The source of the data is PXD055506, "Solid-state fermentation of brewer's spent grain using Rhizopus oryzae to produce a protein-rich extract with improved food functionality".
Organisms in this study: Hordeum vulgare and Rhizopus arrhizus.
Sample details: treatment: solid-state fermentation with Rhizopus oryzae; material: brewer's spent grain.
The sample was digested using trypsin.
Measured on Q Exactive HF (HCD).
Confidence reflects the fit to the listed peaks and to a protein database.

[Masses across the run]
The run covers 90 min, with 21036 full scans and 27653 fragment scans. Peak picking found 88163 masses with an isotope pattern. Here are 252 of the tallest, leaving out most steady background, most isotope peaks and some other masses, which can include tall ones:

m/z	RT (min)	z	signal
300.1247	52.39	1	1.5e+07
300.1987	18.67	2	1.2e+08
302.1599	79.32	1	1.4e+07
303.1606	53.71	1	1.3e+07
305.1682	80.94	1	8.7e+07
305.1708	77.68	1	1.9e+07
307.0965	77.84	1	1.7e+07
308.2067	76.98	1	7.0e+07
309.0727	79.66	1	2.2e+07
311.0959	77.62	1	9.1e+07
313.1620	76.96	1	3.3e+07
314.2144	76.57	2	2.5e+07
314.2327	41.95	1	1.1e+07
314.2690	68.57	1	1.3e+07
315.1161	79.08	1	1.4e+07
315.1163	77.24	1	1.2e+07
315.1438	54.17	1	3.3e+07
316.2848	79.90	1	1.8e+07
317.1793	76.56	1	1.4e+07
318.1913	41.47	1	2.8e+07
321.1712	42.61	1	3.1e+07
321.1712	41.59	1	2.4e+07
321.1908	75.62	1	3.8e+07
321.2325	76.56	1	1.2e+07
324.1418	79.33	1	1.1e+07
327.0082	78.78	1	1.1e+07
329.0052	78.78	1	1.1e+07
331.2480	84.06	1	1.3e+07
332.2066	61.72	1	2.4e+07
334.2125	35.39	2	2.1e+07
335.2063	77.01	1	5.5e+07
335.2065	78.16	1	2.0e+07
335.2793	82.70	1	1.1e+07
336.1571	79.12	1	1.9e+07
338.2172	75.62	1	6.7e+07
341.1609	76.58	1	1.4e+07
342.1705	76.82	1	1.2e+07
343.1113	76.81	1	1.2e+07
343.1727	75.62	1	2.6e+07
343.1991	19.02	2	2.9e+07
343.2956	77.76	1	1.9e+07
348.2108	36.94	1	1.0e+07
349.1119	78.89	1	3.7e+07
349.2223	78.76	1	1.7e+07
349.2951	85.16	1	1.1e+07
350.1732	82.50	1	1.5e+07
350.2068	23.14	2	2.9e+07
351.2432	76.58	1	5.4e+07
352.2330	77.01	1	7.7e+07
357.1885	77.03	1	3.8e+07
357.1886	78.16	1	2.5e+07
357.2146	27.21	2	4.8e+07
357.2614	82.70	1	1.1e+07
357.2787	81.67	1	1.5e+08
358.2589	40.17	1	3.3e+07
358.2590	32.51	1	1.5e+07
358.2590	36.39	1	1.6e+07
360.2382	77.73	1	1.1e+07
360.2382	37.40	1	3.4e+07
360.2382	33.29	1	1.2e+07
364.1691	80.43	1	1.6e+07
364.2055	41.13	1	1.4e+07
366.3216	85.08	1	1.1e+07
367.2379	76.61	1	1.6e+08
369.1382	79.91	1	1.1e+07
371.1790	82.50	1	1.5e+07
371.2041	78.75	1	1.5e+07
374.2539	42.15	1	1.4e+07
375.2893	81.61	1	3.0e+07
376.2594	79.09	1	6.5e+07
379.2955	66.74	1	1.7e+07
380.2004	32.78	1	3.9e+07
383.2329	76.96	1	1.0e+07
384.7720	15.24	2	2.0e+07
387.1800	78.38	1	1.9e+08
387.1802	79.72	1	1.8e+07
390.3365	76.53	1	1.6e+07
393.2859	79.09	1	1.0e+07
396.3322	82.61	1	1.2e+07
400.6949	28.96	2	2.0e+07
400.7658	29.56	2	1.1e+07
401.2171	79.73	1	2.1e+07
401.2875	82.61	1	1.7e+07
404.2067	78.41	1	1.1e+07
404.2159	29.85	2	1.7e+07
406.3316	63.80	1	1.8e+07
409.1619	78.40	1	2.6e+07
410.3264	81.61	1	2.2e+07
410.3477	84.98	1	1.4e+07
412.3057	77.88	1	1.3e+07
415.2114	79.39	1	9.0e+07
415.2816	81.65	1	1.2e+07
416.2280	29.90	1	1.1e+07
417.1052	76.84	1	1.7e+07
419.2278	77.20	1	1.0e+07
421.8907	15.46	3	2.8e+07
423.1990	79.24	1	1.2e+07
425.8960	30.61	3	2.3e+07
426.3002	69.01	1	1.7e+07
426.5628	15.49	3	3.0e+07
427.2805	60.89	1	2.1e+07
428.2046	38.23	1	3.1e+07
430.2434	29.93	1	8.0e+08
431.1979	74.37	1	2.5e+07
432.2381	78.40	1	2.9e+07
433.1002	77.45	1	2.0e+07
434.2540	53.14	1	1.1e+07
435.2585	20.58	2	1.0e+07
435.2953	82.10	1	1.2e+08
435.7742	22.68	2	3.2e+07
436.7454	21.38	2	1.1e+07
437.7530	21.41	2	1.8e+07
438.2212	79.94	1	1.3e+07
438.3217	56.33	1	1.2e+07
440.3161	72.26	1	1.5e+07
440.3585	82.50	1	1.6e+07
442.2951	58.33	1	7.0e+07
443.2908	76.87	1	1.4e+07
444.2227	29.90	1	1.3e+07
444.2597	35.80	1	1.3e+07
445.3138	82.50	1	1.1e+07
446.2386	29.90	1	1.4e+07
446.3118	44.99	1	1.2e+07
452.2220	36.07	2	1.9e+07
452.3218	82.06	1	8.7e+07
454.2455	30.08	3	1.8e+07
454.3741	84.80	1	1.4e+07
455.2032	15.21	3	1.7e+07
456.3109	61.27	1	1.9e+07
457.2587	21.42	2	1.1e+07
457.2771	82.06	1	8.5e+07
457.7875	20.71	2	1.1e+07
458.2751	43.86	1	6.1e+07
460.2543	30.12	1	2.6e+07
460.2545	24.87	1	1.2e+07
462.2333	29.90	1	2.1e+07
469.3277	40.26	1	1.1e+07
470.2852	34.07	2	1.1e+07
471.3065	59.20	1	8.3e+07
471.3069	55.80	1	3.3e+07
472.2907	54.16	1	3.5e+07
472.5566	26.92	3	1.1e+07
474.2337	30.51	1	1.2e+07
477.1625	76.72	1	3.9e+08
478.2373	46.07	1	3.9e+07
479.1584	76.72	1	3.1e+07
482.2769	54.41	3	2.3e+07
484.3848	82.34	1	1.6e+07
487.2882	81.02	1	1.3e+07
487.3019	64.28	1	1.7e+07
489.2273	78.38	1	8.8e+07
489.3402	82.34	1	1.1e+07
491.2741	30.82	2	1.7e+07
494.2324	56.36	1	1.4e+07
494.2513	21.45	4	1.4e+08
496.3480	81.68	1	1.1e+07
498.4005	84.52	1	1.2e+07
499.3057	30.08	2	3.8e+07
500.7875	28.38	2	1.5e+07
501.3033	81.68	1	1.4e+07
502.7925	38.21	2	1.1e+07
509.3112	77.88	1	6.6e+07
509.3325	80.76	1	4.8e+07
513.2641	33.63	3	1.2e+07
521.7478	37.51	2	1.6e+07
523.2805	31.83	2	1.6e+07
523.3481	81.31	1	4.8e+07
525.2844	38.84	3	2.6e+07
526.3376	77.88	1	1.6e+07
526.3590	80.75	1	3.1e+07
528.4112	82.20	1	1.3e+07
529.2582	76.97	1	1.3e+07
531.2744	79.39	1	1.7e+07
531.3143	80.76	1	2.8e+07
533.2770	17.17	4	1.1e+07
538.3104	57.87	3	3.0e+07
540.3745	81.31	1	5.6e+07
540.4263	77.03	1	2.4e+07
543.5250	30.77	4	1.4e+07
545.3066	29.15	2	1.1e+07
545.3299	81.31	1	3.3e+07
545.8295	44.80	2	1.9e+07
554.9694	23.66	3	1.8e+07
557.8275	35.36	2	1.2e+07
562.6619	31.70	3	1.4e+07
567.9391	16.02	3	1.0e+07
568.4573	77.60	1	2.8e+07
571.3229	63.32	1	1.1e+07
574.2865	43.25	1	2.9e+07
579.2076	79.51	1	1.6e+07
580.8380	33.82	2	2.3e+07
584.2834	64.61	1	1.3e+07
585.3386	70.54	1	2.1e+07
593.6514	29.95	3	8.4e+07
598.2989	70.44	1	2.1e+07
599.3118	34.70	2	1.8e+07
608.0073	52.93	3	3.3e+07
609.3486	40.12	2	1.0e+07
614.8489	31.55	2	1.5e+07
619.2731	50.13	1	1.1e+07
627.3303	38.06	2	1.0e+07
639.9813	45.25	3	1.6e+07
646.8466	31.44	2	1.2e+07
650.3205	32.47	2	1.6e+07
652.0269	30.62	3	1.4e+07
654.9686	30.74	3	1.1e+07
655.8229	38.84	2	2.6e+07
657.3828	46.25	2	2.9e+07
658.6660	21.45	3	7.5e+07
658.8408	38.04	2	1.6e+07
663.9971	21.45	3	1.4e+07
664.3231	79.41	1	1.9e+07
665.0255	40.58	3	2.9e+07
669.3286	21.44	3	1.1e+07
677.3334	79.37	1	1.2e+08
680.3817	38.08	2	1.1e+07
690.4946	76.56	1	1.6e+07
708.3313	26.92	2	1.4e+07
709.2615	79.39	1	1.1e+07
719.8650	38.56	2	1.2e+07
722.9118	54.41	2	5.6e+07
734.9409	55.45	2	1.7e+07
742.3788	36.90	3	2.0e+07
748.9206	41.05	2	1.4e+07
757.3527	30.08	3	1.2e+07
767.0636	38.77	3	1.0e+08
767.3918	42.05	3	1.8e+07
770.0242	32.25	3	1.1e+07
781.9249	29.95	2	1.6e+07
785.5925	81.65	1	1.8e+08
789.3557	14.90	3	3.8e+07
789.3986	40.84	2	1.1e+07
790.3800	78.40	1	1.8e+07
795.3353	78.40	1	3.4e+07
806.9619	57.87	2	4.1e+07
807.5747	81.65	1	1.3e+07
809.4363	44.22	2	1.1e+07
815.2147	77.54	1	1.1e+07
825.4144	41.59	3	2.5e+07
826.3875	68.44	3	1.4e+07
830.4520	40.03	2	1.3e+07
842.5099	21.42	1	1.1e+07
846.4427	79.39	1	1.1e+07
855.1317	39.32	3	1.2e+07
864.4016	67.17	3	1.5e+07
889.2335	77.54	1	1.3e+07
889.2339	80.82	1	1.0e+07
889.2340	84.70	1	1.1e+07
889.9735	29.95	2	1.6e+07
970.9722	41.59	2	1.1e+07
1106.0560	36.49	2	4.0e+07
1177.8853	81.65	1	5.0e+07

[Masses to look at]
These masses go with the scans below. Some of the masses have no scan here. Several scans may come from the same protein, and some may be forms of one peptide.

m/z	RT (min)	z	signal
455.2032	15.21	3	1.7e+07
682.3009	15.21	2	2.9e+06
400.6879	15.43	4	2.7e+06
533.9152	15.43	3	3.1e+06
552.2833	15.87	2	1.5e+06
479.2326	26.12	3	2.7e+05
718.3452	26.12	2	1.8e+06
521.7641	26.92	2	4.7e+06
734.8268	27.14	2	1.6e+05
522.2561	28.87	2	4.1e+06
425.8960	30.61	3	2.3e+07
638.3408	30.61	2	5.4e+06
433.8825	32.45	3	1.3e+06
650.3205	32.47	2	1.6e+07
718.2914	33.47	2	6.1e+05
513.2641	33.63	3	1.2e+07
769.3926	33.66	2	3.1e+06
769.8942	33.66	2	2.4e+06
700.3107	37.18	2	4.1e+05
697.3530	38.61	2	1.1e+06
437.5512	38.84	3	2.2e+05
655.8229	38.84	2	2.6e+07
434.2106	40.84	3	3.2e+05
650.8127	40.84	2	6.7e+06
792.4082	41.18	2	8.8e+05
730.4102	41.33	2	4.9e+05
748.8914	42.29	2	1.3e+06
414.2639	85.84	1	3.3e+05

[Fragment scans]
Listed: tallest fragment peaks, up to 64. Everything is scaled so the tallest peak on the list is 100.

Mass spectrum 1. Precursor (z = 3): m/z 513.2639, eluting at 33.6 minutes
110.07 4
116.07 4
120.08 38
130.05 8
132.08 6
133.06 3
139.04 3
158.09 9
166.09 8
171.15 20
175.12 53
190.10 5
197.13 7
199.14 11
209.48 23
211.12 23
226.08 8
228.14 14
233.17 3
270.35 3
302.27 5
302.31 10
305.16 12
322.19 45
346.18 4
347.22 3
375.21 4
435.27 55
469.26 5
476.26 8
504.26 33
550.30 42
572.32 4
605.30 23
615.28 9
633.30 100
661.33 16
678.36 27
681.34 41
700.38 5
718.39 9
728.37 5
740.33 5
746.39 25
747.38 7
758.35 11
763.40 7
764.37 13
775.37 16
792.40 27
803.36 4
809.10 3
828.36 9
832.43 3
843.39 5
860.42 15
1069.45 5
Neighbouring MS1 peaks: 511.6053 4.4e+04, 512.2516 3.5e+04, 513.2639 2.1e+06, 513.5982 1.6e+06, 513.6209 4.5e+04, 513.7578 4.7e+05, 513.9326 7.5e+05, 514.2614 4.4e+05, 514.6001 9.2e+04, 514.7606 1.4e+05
Explained peaks: immonium F 120.08; y1-NH3 158.09; y1 175.12; b2-NH3 211.12; b2 228.14; y2-NH3 305.16; y2 322.19; a3 347.22; b3 375.21; y3 435.27; a4 476.26; b4 504.26; y4 550.30; a5 605.30; b5-H2O 615.28; b5 633.30; y5-NH3 661.33; y5 678.36; a6 718.39; b6-H2O 728.37; b6 746.39; y6-NH3 775.37; y6 792.40; a7 832.43; b7-NH3 843.39; b7 860.42
Peptide matches:
1. ARFEELNQDLFR 0.99
Protein: Hsp71-like protein (G6F51_000362, A0A9P7CH71)

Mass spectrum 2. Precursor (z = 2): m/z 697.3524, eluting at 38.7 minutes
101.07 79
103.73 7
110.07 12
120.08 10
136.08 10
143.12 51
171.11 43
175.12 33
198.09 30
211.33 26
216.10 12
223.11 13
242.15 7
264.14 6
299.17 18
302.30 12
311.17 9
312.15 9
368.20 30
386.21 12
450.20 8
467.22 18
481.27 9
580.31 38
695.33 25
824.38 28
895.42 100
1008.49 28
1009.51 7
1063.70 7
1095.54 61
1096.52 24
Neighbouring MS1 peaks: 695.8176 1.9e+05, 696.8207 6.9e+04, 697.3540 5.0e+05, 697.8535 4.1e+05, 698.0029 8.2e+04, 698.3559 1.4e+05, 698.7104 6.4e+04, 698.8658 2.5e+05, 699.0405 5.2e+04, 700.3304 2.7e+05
Explained peaks: immonium Q 101.07; immonium Y 136.08; a2 143.12; b2 171.11; y1 175.12; int QS-H2O 198.09; int QS 216.10; int LQ 242.15; b3 299.17; b4-H2O 368.20; b4 386.21; y3-NH3 450.20; y3 467.22; b5-H2O 481.27; y4 580.31; y5 695.33; y6 824.38; y7 895.42; y8 1008.49; y9 1095.54
Peptide matches:
1. GLQSIAEDIYER 0.99
Protein: D-lactate dehydratase (G6F51_003211, A0A9P7CEE9)

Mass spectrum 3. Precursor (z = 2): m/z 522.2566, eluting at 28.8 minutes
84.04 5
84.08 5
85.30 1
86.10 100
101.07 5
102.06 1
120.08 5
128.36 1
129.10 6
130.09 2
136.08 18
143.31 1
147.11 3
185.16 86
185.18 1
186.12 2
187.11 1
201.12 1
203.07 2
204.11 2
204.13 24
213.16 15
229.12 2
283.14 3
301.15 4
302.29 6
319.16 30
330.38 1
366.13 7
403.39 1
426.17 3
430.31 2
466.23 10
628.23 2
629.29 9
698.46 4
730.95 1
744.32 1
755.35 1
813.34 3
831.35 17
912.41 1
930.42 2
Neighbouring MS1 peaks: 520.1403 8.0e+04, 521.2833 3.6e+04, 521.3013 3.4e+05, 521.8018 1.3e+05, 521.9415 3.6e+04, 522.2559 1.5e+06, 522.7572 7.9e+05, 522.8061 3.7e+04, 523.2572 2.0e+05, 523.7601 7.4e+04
Explained peaks: immonium K-NH3 84.08; immonium L/I 86.10; immonium F 120.08; y1-H2O 129.10; y1-NH3 130.09; immonium Y 136.08; y1 147.11; a2 185.16; y2-H2O 186.12; y2-NH3 187.11; int SD 203.07; y2 204.13; b2 213.16; y3-H2O 301.15; y3 319.16; int SDY 366.13; int DYF 426.17; y4 466.23; y5 629.29; y6 744.32; y7-H2O 813.34; y7 831.35; y8-H2O 912.41; y8 930.42
Peptide matches:
1. LVSDYFN(deam)GK 0.99
Protein: Hsp71-like protein (G6F51_000362, A0A9P7CH71)

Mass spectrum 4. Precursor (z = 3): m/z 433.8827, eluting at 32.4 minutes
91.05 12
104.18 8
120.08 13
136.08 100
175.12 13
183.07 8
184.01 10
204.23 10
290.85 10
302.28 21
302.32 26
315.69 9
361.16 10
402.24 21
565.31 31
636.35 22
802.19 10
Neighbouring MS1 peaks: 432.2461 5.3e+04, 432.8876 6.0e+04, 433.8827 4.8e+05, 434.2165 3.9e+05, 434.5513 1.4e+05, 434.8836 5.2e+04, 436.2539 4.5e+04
Explained peaks: immonium Y 136.08; y1 175.12; y3 402.24; y4 565.31; y5 636.35
Peptide matches:
1. NGLESYAYNLR 0.90
Protein: Hsp71-like protein (G6F51_000362, A0A9P7CH71)

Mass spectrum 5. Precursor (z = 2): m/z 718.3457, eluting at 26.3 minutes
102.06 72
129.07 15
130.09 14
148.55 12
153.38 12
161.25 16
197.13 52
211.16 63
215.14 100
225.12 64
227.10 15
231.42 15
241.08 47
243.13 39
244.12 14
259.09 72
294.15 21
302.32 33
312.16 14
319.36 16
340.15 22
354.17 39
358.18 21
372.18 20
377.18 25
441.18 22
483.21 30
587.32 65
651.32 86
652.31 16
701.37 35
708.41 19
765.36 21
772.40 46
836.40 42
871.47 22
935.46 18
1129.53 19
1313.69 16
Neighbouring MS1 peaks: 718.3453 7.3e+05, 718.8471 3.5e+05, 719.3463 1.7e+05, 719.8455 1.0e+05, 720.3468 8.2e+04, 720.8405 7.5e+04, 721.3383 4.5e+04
Explained peaks: a1 102.06; y1-NH3 130.09; a2 215.14; b2-H2O 225.12; int EE-H2O 241.08; b2 243.13; int EE 259.09; y2 294.15; b3-H2O 354.17; int PIM(ox) 358.18; b3 372.18; y3-CH4SO 377.18; y3 441.18; b4-H2O 483.21; y5-CH4SO 587.32; y5 651.32; y6-CH4SO 701.37; y6 765.36; y7-CH4SO 772.40; y7 836.40; y8-CH4SO 871.47; y8 935.46
Peptide matches:
1. ELEEVANPIM(ox)M(ox)K 0.99
Protein: Hsp71-like protein (G6F51_000362, A0A9P7CH71)

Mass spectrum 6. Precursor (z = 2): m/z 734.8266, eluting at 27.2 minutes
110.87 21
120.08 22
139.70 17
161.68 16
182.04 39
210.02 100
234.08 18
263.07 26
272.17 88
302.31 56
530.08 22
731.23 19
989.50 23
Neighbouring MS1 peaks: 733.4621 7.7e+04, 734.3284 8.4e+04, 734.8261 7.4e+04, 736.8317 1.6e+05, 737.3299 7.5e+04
Explained peaks: b2 263.07; y2 272.17; y9 989.50
Peptide matches:
1. DM(ox)SEPIASAYDPR selected as M+1 0.75
Protein: Probable valine--tRNA ligase, cytoplasmic (G6F64_010136, A0A9P6X2A3), if the peptide is right

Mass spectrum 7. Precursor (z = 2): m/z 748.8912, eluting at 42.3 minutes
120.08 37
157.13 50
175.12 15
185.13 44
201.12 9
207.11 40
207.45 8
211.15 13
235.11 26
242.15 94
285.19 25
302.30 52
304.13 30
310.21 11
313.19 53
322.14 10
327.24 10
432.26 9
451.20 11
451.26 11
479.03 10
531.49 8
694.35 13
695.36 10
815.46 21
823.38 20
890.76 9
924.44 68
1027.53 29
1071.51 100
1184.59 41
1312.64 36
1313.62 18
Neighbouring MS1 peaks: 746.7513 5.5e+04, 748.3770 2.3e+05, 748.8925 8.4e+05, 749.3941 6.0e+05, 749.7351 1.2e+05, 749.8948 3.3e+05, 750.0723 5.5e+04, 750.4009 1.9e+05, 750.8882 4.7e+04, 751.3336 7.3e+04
Explained peaks: immonium F 120.08; a2 157.13; y1 175.12; b2 185.13; b3 242.15; a4 285.19; b4 313.19; y3 451.26; y5 694.35; y7 924.44; y8 1071.51; y9 1184.59; y11 1312.64
Peptide matches:
1. ALGALFTENEIYR 0.99
Protein: Glucose-6-phosphate 1-dehydrogenase (G6F64_007674, A0A9P6X6Z0)

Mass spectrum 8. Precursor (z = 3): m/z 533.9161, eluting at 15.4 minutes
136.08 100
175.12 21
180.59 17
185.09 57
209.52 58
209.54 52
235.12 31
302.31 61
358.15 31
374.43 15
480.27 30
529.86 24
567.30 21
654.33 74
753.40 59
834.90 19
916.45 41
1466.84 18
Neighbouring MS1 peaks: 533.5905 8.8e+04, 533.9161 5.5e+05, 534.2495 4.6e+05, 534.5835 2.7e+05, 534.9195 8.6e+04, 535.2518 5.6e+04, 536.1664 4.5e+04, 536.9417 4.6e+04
Explained peaks: immonium Y 136.08; y1 175.12; a2 185.09; int PH 235.12; int YGH 358.15; y4 480.27; y5 567.30; y6 654.33; y7 753.40; y8 916.45
Peptide matches:
1. DPNYGHYVSSPHAR 0.90
Protein: Probable non-specific lipid-transfer protein (LTP2, P20145, Hordeum vulgare)

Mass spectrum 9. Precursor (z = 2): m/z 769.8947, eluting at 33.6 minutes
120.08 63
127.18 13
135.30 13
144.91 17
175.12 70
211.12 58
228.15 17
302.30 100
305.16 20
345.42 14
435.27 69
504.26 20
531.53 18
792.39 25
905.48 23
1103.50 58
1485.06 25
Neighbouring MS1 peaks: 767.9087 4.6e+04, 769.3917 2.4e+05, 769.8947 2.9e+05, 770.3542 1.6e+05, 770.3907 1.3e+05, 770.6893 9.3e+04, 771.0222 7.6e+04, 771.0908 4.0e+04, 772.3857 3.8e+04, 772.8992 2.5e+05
Explained peaks: immonium F 120.08; y1 175.12; b2-NH3 211.12; b2 228.15; y2-NH3 305.16; y3 435.27; b4 504.26; y6 792.39; y7 905.48; b9 1103.50
Peptide matches:
1. ARFEELNQDLFR selected as M+1 0.99
Protein: Hsp71-like protein (G6F51_000362, A0A9P7CH71)

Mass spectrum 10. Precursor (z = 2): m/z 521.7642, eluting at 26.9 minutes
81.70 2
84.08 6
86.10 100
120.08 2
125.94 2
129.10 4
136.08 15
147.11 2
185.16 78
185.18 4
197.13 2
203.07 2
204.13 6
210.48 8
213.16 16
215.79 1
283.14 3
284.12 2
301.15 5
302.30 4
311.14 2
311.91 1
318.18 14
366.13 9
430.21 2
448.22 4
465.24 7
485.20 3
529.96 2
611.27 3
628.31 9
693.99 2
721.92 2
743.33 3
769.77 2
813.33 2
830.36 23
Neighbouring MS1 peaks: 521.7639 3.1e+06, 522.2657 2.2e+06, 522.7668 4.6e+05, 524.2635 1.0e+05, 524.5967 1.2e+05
Compared with scan 3, this peptide measures about 0.98 Da lighter. The peaks in common include that scan's b2, y1 and y2. Moved by the same mass: scan 3's y3 to 318.18, y4 to 465.24, y5 to 628.31, y6 to 743.33, y7 to 830.36.
Explained peaks: immonium K-NH3 84.08; immonium L/I 86.10; immonium F 120.08; y1-H2O 129.10; immonium Y 136.08; y1 147.11; a2 185.16; int SD 203.07; y2 204.13; b2 213.16; int YF-CO 283.14; y3-NH3 301.15; int YF 311.14; y3 318.18; int SDY 366.13; y4-NH3 448.22; y4 465.24; y5-NH3 611.27; y5 628.31; y6 743.33; y7-NH3 813.33; y7 830.36
Peptide matches:
1. LVSDYFNGK 0.99
Protein: Hsp71-like protein (G6F51_000362, A0A9P7CH71)

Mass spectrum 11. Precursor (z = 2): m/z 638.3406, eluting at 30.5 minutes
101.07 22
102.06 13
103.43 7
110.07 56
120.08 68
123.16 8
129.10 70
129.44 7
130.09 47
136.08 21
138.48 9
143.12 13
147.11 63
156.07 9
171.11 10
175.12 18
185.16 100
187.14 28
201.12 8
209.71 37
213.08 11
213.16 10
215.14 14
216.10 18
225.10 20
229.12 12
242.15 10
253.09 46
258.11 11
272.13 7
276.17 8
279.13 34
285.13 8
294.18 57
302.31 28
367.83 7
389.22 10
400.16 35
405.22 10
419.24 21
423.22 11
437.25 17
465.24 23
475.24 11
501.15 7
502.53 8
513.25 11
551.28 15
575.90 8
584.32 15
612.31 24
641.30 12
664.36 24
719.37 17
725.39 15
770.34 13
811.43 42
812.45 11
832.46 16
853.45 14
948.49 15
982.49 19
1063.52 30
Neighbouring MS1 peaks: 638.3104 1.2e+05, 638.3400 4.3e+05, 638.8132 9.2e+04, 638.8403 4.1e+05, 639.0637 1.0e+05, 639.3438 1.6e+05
Explained peaks: immonium Q 101.07; immonium E 102.06; immonium H 110.07; immonium F 120.08; y1-H2O 129.10; y1-NH3 130.09; y1 147.11; a2 185.16; b2 213.16; int DH-CO 225.10; int IQ 242.15; int DH 253.09; int QE 258.11; y2-H2O 276.17; int HF 285.13; y2 294.18; int FIQ 389.22; int DHF 400.16; y3-H2O 405.22; y3 423.22; a4 437.25; b4 465.24; int DHFI 513.25; y4 551.28; a5 584.32; b5 612.31; y5 664.36; b6 725.39; y6 811.43; b7 853.45; y7 948.49; b8 982.49; y8 1063.52
Peptide matches:
1. LVDHFIQEFK 0.99
Protein: Hsp71-like protein (G6F51_000362, A0A9P7CH71)

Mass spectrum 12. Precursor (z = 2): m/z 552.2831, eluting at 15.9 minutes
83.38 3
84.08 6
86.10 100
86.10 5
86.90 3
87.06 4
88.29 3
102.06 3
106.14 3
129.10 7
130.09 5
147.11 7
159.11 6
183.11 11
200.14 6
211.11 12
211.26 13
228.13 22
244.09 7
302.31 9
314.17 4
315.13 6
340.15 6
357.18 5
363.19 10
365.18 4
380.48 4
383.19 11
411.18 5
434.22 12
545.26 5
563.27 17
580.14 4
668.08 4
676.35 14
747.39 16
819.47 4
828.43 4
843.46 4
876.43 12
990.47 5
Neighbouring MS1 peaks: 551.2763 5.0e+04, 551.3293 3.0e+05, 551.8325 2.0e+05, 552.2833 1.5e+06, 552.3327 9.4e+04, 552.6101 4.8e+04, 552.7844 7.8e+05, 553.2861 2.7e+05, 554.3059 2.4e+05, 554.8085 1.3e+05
Explained peaks: immonium K-NH3 84.08; immonium L/I 86.10; immonium N 87.06; immonium E 102.06; y1-H2O 129.10; y1-NH3 130.09; y1 147.11; a2 200.14; b2-NH3 211.11; b2 228.13; int NE 244.09; int EAI 314.17; int NEA 315.13; b3-NH3 340.15; b3 357.18; y3 363.19; b4-NH3 411.18; y4 434.22; y5-H2O 545.26; y5 563.27; y6 676.35; y7 747.39; y8 876.43; y9 990.47
Peptide matches:
1. LNEAIEASEK 0.99
Protein: Glucose-6-phosphate 1-dehydrogenase (G6F64_007674, A0A9P6X6Z0)

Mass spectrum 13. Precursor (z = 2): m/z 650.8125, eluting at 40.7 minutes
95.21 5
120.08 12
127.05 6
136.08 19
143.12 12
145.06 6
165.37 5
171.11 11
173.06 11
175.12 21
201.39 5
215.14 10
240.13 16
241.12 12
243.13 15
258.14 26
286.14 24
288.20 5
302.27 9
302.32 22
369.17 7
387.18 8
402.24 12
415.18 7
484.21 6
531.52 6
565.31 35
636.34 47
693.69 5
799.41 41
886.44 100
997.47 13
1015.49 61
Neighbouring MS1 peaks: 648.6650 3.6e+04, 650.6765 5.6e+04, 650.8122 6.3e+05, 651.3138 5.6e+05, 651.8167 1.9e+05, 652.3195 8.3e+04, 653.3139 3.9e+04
Against scan 4, this peptide measures about 0.98 Da heavier. Shared peaks include scan 4's y1, y3, y4 and y5.
Explained peaks: immonium Y 136.08; int GL-CO 143.12; a2 145.06; int GL 171.11; b2 173.06; y1 175.12; int LE-CO 215.14; int LE 243.13; a3 258.14; b3 286.14; y2 288.20; a4 387.18; y3 402.24; b4 415.18; b5-H2O 484.21; y4 565.31; y5 636.34; y6 799.41; y7 886.44; y8-H2O 997.47; y8 1015.49
Peptide matches:
1. N(deam)GLESYAYNLR 0.98
Protein: Hsp71-like protein (G6F51_000362, A0A9P7CH71)

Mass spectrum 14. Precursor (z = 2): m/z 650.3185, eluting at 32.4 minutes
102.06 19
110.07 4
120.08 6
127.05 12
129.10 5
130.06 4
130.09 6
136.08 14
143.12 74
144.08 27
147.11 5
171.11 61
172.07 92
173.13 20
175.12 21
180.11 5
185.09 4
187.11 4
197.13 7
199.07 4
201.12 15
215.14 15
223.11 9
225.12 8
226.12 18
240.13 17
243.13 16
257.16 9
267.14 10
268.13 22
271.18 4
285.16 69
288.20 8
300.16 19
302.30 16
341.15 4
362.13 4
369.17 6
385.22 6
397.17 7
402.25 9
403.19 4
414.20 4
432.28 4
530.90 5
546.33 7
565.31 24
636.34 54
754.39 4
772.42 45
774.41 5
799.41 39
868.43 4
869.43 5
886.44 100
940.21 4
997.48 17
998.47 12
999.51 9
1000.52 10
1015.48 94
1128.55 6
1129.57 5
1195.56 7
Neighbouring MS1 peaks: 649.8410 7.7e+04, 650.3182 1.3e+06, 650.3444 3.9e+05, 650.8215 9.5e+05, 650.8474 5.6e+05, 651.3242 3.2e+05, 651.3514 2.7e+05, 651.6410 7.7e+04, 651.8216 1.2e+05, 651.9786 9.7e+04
The same neutral mass as scan 4, at another charge and at about the same time. Recurring here: that scan's y1, y3, y4 and y5.
Explained peaks: immonium E 102.06; immonium Y 136.08; int GL-CO 143.12; a2 144.08; int GL 171.11; b2 172.07; y1 175.12; int LE-CO 215.14; int LE-H2O 225.12; int LE 243.13; a3 257.16; b3-H2O 267.14; b3-NH3 268.13; y2-NH3 271.18; b3 285.16; y2 288.20; int GLE 300.16; y3-NH3 385.22; b4-NH3 397.17; y3 402.25; b4 414.20; y4 565.31; y5 636.34; y6 799.41; y7-H2O 868.43; y7 886.44; y8-H2O 997.48; y8-NH3 998.47; y8 1015.48; y9 1128.55
Peptide matches:
1. NGLESYAYNLR 0.99
Protein: Hsp71-like protein (G6F51_000362, A0A9P7CH71)

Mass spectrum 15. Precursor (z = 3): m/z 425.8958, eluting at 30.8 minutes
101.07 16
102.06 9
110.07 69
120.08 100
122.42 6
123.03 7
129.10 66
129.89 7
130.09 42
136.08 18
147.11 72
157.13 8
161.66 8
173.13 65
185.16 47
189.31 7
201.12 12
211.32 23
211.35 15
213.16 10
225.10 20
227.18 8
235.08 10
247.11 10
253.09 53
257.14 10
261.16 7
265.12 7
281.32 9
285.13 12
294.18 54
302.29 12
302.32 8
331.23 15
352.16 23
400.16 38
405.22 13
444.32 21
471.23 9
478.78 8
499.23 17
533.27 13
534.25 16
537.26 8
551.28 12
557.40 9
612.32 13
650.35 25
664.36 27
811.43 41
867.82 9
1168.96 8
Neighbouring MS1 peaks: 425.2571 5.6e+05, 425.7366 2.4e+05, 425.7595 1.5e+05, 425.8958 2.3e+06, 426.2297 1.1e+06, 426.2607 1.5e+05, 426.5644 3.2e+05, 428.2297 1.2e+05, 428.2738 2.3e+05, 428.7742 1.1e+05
Same neutral mass as scan 11, in a different charge state and at about the same time. Shared peaks include scan 11's b2, b5, y1, y2, y4, y5 and y6.
Explained peaks: immonium Q 101.07; immonium E 102.06; immonium H 110.07; immonium F 120.08; y1-H2O 129.10; y1-NH3 130.09; y1 147.11; a2 185.16; b2 213.16; int DH-CO 225.10; int DH 253.09; int HF-CO 257.14; int FI 261.16; int HF 285.13; y2 294.18; int VDH 352.16; int DHF 400.16; y3-H2O 405.22; int VDHF 499.23; y4-H2O 533.27; y4-NH3 534.25; y4 551.28; b5 612.32; y5 664.36; y6 811.43
Peptide matches:
1. LVDHFIQEFK 0.99
Protein: Hsp71-like protein (G6F51_000362, A0A9P7CH71)

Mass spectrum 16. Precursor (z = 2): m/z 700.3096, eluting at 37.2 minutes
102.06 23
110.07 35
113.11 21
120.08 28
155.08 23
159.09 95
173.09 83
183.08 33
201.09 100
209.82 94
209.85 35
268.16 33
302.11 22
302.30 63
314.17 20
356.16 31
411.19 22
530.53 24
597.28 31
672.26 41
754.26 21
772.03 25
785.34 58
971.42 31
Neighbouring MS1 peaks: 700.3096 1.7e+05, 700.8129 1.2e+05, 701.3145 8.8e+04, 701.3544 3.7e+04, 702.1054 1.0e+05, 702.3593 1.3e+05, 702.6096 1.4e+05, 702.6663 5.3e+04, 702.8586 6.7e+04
Explained peaks: a1 102.06; immonium H 110.07; immonium W 159.09; a2 173.09; b2-H2O 183.08; b2 201.09; int DW 302.11; b3 314.17; y3 356.16; b4-H2O 411.19; y6 672.26; y7 785.34; y8 971.42
Peptide matches:
1. EAIDWLDNSHEA 0.99
Protein: Hsp71-like protein (G6F51_000362, A0A9P7CH71)

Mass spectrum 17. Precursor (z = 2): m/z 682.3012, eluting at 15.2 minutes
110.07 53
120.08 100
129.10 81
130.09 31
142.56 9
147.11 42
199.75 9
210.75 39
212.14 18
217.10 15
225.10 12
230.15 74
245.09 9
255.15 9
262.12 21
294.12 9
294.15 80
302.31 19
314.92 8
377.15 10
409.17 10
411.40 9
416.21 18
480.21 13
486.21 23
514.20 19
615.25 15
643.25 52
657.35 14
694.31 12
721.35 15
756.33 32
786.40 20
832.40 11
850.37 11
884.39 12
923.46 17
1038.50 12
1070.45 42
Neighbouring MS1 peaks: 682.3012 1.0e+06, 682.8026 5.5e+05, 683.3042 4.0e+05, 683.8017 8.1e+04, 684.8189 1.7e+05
Explained peaks: immonium H 110.07; immonium F 120.08; y1-H2O 129.10; y1-NH3 130.09; y1 147.11; y2-CH4SO 230.15; b2-NH3 245.09; b2 262.12; y2 294.15; b3 377.15; y3 409.17; y4-CH4SO 416.21; y4 480.21; a4 486.21; b4 514.20; a5 615.25; b5 643.25; y6-CH4SO 657.35; y6 721.35; b6 756.33; b7 884.39; b9 1070.45
Peptide matches:
1. FNDHEIQADM(ox)K 0.99
Protein: Hsp71-like protein (G6F51_000362, A0A9P7CH71)

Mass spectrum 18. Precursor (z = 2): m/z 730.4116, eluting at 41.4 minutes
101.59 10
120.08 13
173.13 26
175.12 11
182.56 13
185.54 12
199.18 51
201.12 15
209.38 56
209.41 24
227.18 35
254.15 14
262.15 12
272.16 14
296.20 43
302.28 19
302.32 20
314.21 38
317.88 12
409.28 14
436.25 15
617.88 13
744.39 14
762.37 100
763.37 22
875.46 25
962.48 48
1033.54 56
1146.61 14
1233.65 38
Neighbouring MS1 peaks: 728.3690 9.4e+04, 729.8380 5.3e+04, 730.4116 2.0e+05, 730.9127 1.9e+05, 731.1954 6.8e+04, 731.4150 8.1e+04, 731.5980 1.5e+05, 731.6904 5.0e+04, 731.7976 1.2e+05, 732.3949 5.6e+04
Explained peaks: int LS-CO 173.13; y1 175.12; a2 199.18; int LS 201.12; b2 227.18; int SLA-H2O 254.15; y2 262.15; int SLA 272.16; b3-H2O 296.20; b3 314.21; b4-H2O 409.28; y7 762.37; y8 875.46; y9 962.48; y10 1033.54; y11 1146.61; y12 1233.65
Peptide matches:
1. LLSLASLGSENLSR 0.99
Protein: Eukaryotic translation initiation factor 3 subunit M (G6F51_005814, A0A9P6YCC7)

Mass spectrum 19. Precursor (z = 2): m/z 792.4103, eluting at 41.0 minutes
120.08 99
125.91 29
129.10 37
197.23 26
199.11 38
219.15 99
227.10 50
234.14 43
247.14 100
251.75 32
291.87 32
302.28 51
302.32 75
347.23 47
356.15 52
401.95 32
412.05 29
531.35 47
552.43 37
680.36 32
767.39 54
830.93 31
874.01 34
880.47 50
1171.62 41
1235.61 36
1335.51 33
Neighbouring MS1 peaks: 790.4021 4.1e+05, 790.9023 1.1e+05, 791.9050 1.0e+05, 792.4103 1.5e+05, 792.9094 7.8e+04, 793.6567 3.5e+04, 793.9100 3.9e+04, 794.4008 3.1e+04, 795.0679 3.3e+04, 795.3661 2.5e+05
Explained peaks: immonium F 120.08; y1-H2O 129.10; int TP 199.11; a2 219.15; int PE 227.10; y2 234.14; b2 247.14; y3 347.23; y6 680.36; y7 767.39; y8 880.47; y11 1235.61
Peptide matches:
1. VFTPEEISSM(ox)VLSK selected as M+1 0.99
Protein: a variant or close relative of Hsp71-like protein (G6F51_000362, A0A9P7CH71)

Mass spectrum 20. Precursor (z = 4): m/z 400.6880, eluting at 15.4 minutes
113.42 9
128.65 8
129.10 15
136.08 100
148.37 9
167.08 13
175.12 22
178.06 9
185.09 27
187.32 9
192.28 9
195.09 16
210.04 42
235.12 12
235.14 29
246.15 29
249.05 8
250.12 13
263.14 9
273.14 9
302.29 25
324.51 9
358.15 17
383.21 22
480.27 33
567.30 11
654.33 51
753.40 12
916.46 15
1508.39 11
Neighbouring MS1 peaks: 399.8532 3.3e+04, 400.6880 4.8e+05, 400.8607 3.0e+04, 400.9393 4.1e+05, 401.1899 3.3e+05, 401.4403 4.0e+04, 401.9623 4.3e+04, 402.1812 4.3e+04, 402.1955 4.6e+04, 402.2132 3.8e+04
The same neutral mass as scan 8, in a different charge state and at about the same time. Recurring here: scan 8's y1, y4, y5, y6, y7 and y8.
Explained peaks: immonium Y 136.08; y1 175.12; a2 185.09; int GH 195.09; int PH 235.12; int YV-CO 235.14; y2 246.15; int YV 263.14; int YGH 358.15; y3 383.21; y4 480.27; y5 567.30; y6 654.33; y7 753.40; y8 916.46
Peptide matches:
1. DPNYGHYVSSPHAR 0.99
Protein: Probable non-specific lipid-transfer protein (LTP2, P20145, Hordeum vulgare)

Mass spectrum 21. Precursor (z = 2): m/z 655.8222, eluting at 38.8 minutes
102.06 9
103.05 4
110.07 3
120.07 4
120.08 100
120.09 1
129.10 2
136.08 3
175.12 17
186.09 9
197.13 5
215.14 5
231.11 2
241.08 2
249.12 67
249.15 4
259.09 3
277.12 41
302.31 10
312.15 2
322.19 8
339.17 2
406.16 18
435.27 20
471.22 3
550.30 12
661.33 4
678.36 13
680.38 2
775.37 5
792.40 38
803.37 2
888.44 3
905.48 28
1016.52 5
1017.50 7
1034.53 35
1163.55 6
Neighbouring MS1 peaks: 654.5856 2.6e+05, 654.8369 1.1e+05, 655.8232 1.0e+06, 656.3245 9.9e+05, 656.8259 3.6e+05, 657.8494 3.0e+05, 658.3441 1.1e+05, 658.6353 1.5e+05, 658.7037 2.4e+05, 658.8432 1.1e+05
Relative to scan 1, the neutral mass is about 227.14 Da lighter. Shared peaks include scan 1's y1, y2, y3, y4, y5 and y6. Shifted by that mass: that scan's b4 to 277.12 (b2 here), b5 to 406.16 (b3 here).
Explained peaks: immonium E 102.06; immonium F 120.08; y1 175.12; int EE-H2O 241.08; a2 249.12; int EE 259.09; b2 277.12; y2 322.19; b3 406.16; y3 435.27; int LNQD 471.22; y4 550.30; y5-NH3 661.33; y5 678.36; y6-NH3 775.37; y6 792.40; y7 905.48; y8-H2O 1016.52; y8-NH3 1017.50; y8 1034.53
Peptide matches:
1. FEELNQDLFR 0.99
Protein: Hsp71-like protein (G6F51_000362, A0A9P7CH71)

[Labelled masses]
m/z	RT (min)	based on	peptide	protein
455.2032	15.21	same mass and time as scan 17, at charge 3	FNDHEIQADM(ox)K	Hsp71-like protein (A0A9P7CH71)
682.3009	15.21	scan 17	FNDHEIQADM(ox)K	Hsp71-like protein (A0A9P7CH71)
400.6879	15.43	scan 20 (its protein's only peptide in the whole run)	DPNYGHYVSSPHAR	LTP2 (rests on one peptide)
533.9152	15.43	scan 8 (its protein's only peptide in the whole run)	DPNYGHYVSSPHAR	LTP2 (rests on one peptide)
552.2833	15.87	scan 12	LNEAIEASEK	Glucose-6-phosphate 1-dehydrogenase (A0A9P6X6Z0)
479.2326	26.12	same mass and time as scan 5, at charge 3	ELEEVANPIM(ox)M(ox)K	Hsp71-like protein (A0A9P7CH71)
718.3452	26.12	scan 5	ELEEVANPIM(ox)M(ox)K	Hsp71-like protein (A0A9P7CH71)
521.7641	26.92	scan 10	LVSDYFNGK	Hsp71-like protein (A0A9P7CH71)
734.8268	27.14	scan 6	DM(ox)SEPIASAYDPR selected as M+1 (uncertain)	Probable valine--tRNA ligase, cytoplasmic (A0A9P6X2A3), if the peptide is right
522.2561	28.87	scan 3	LVSDYFN(deam)GK	Hsp71-like protein (A0A9P7CH71)
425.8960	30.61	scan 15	LVDHFIQEFK	Hsp71-like protein (A0A9P7CH71)
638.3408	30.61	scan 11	LVDHFIQEFK	Hsp71-like protein (A0A9P7CH71)
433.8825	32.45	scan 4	NGLESYAYNLR	Hsp71-like protein (A0A9P7CH71)
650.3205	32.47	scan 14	NGLESYAYNLR	Hsp71-like protein (A0A9P7CH71)
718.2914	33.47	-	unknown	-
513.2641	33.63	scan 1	ARFEELNQDLFR	Hsp71-like protein (A0A9P7CH71)
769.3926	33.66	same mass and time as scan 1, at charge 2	ARFEELNQDLFR	Hsp71-like protein (A0A9P7CH71)
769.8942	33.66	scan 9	ARFEELNQDLFR selected as M+1	Hsp71-like protein (A0A9P7CH71)
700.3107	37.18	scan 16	EAIDWLDNSHEA	Hsp71-like protein (A0A9P7CH71)
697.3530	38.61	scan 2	GLQSIAEDIYER	D-lactate dehydratase (A0A9P7CEE9)
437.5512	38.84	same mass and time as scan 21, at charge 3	FEELNQDLFR	Hsp71-like protein (A0A9P7CH71)
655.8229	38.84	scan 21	FEELNQDLFR	Hsp71-like protein (A0A9P7CH71)
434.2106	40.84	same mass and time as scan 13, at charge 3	N(deam)GLESYAYNLR	Hsp71-like protein (A0A9P7CH71)
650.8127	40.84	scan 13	N(deam)GLESYAYNLR	Hsp71-like protein (A0A9P7CH71)
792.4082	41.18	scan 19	VFTPEEISSM(ox)VLSK selected as M+1	a variant or close relative of Hsp71-like protein (A0A9P7CH71)
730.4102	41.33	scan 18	LLSLASLGSENLSR	Eukaryotic translation initiation factor 3 subunit M (A0A9P6YCC7)
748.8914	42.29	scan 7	ALGALFTENEIYR	Glucose-6-phosphate 1-dehydrogenase (A0A9P6X6Z0)
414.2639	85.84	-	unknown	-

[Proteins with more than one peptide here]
- Scans 1, 3, 4, 5, 9, 10, 11, 13, 14, 15, 16, 17, 19 and 21: 9 peptides of Hsp71-like protein (G6F51_000362, A0A9P7CH71) or of its close relatives.
- Scans 7 and 12: 2 peptides of Glucose-6-phosphate 1-dehydrogenase (G6F64_007674, A0A9P6X6Z0). These scans cover residues 107-116 and 175-187 of its 508 residues.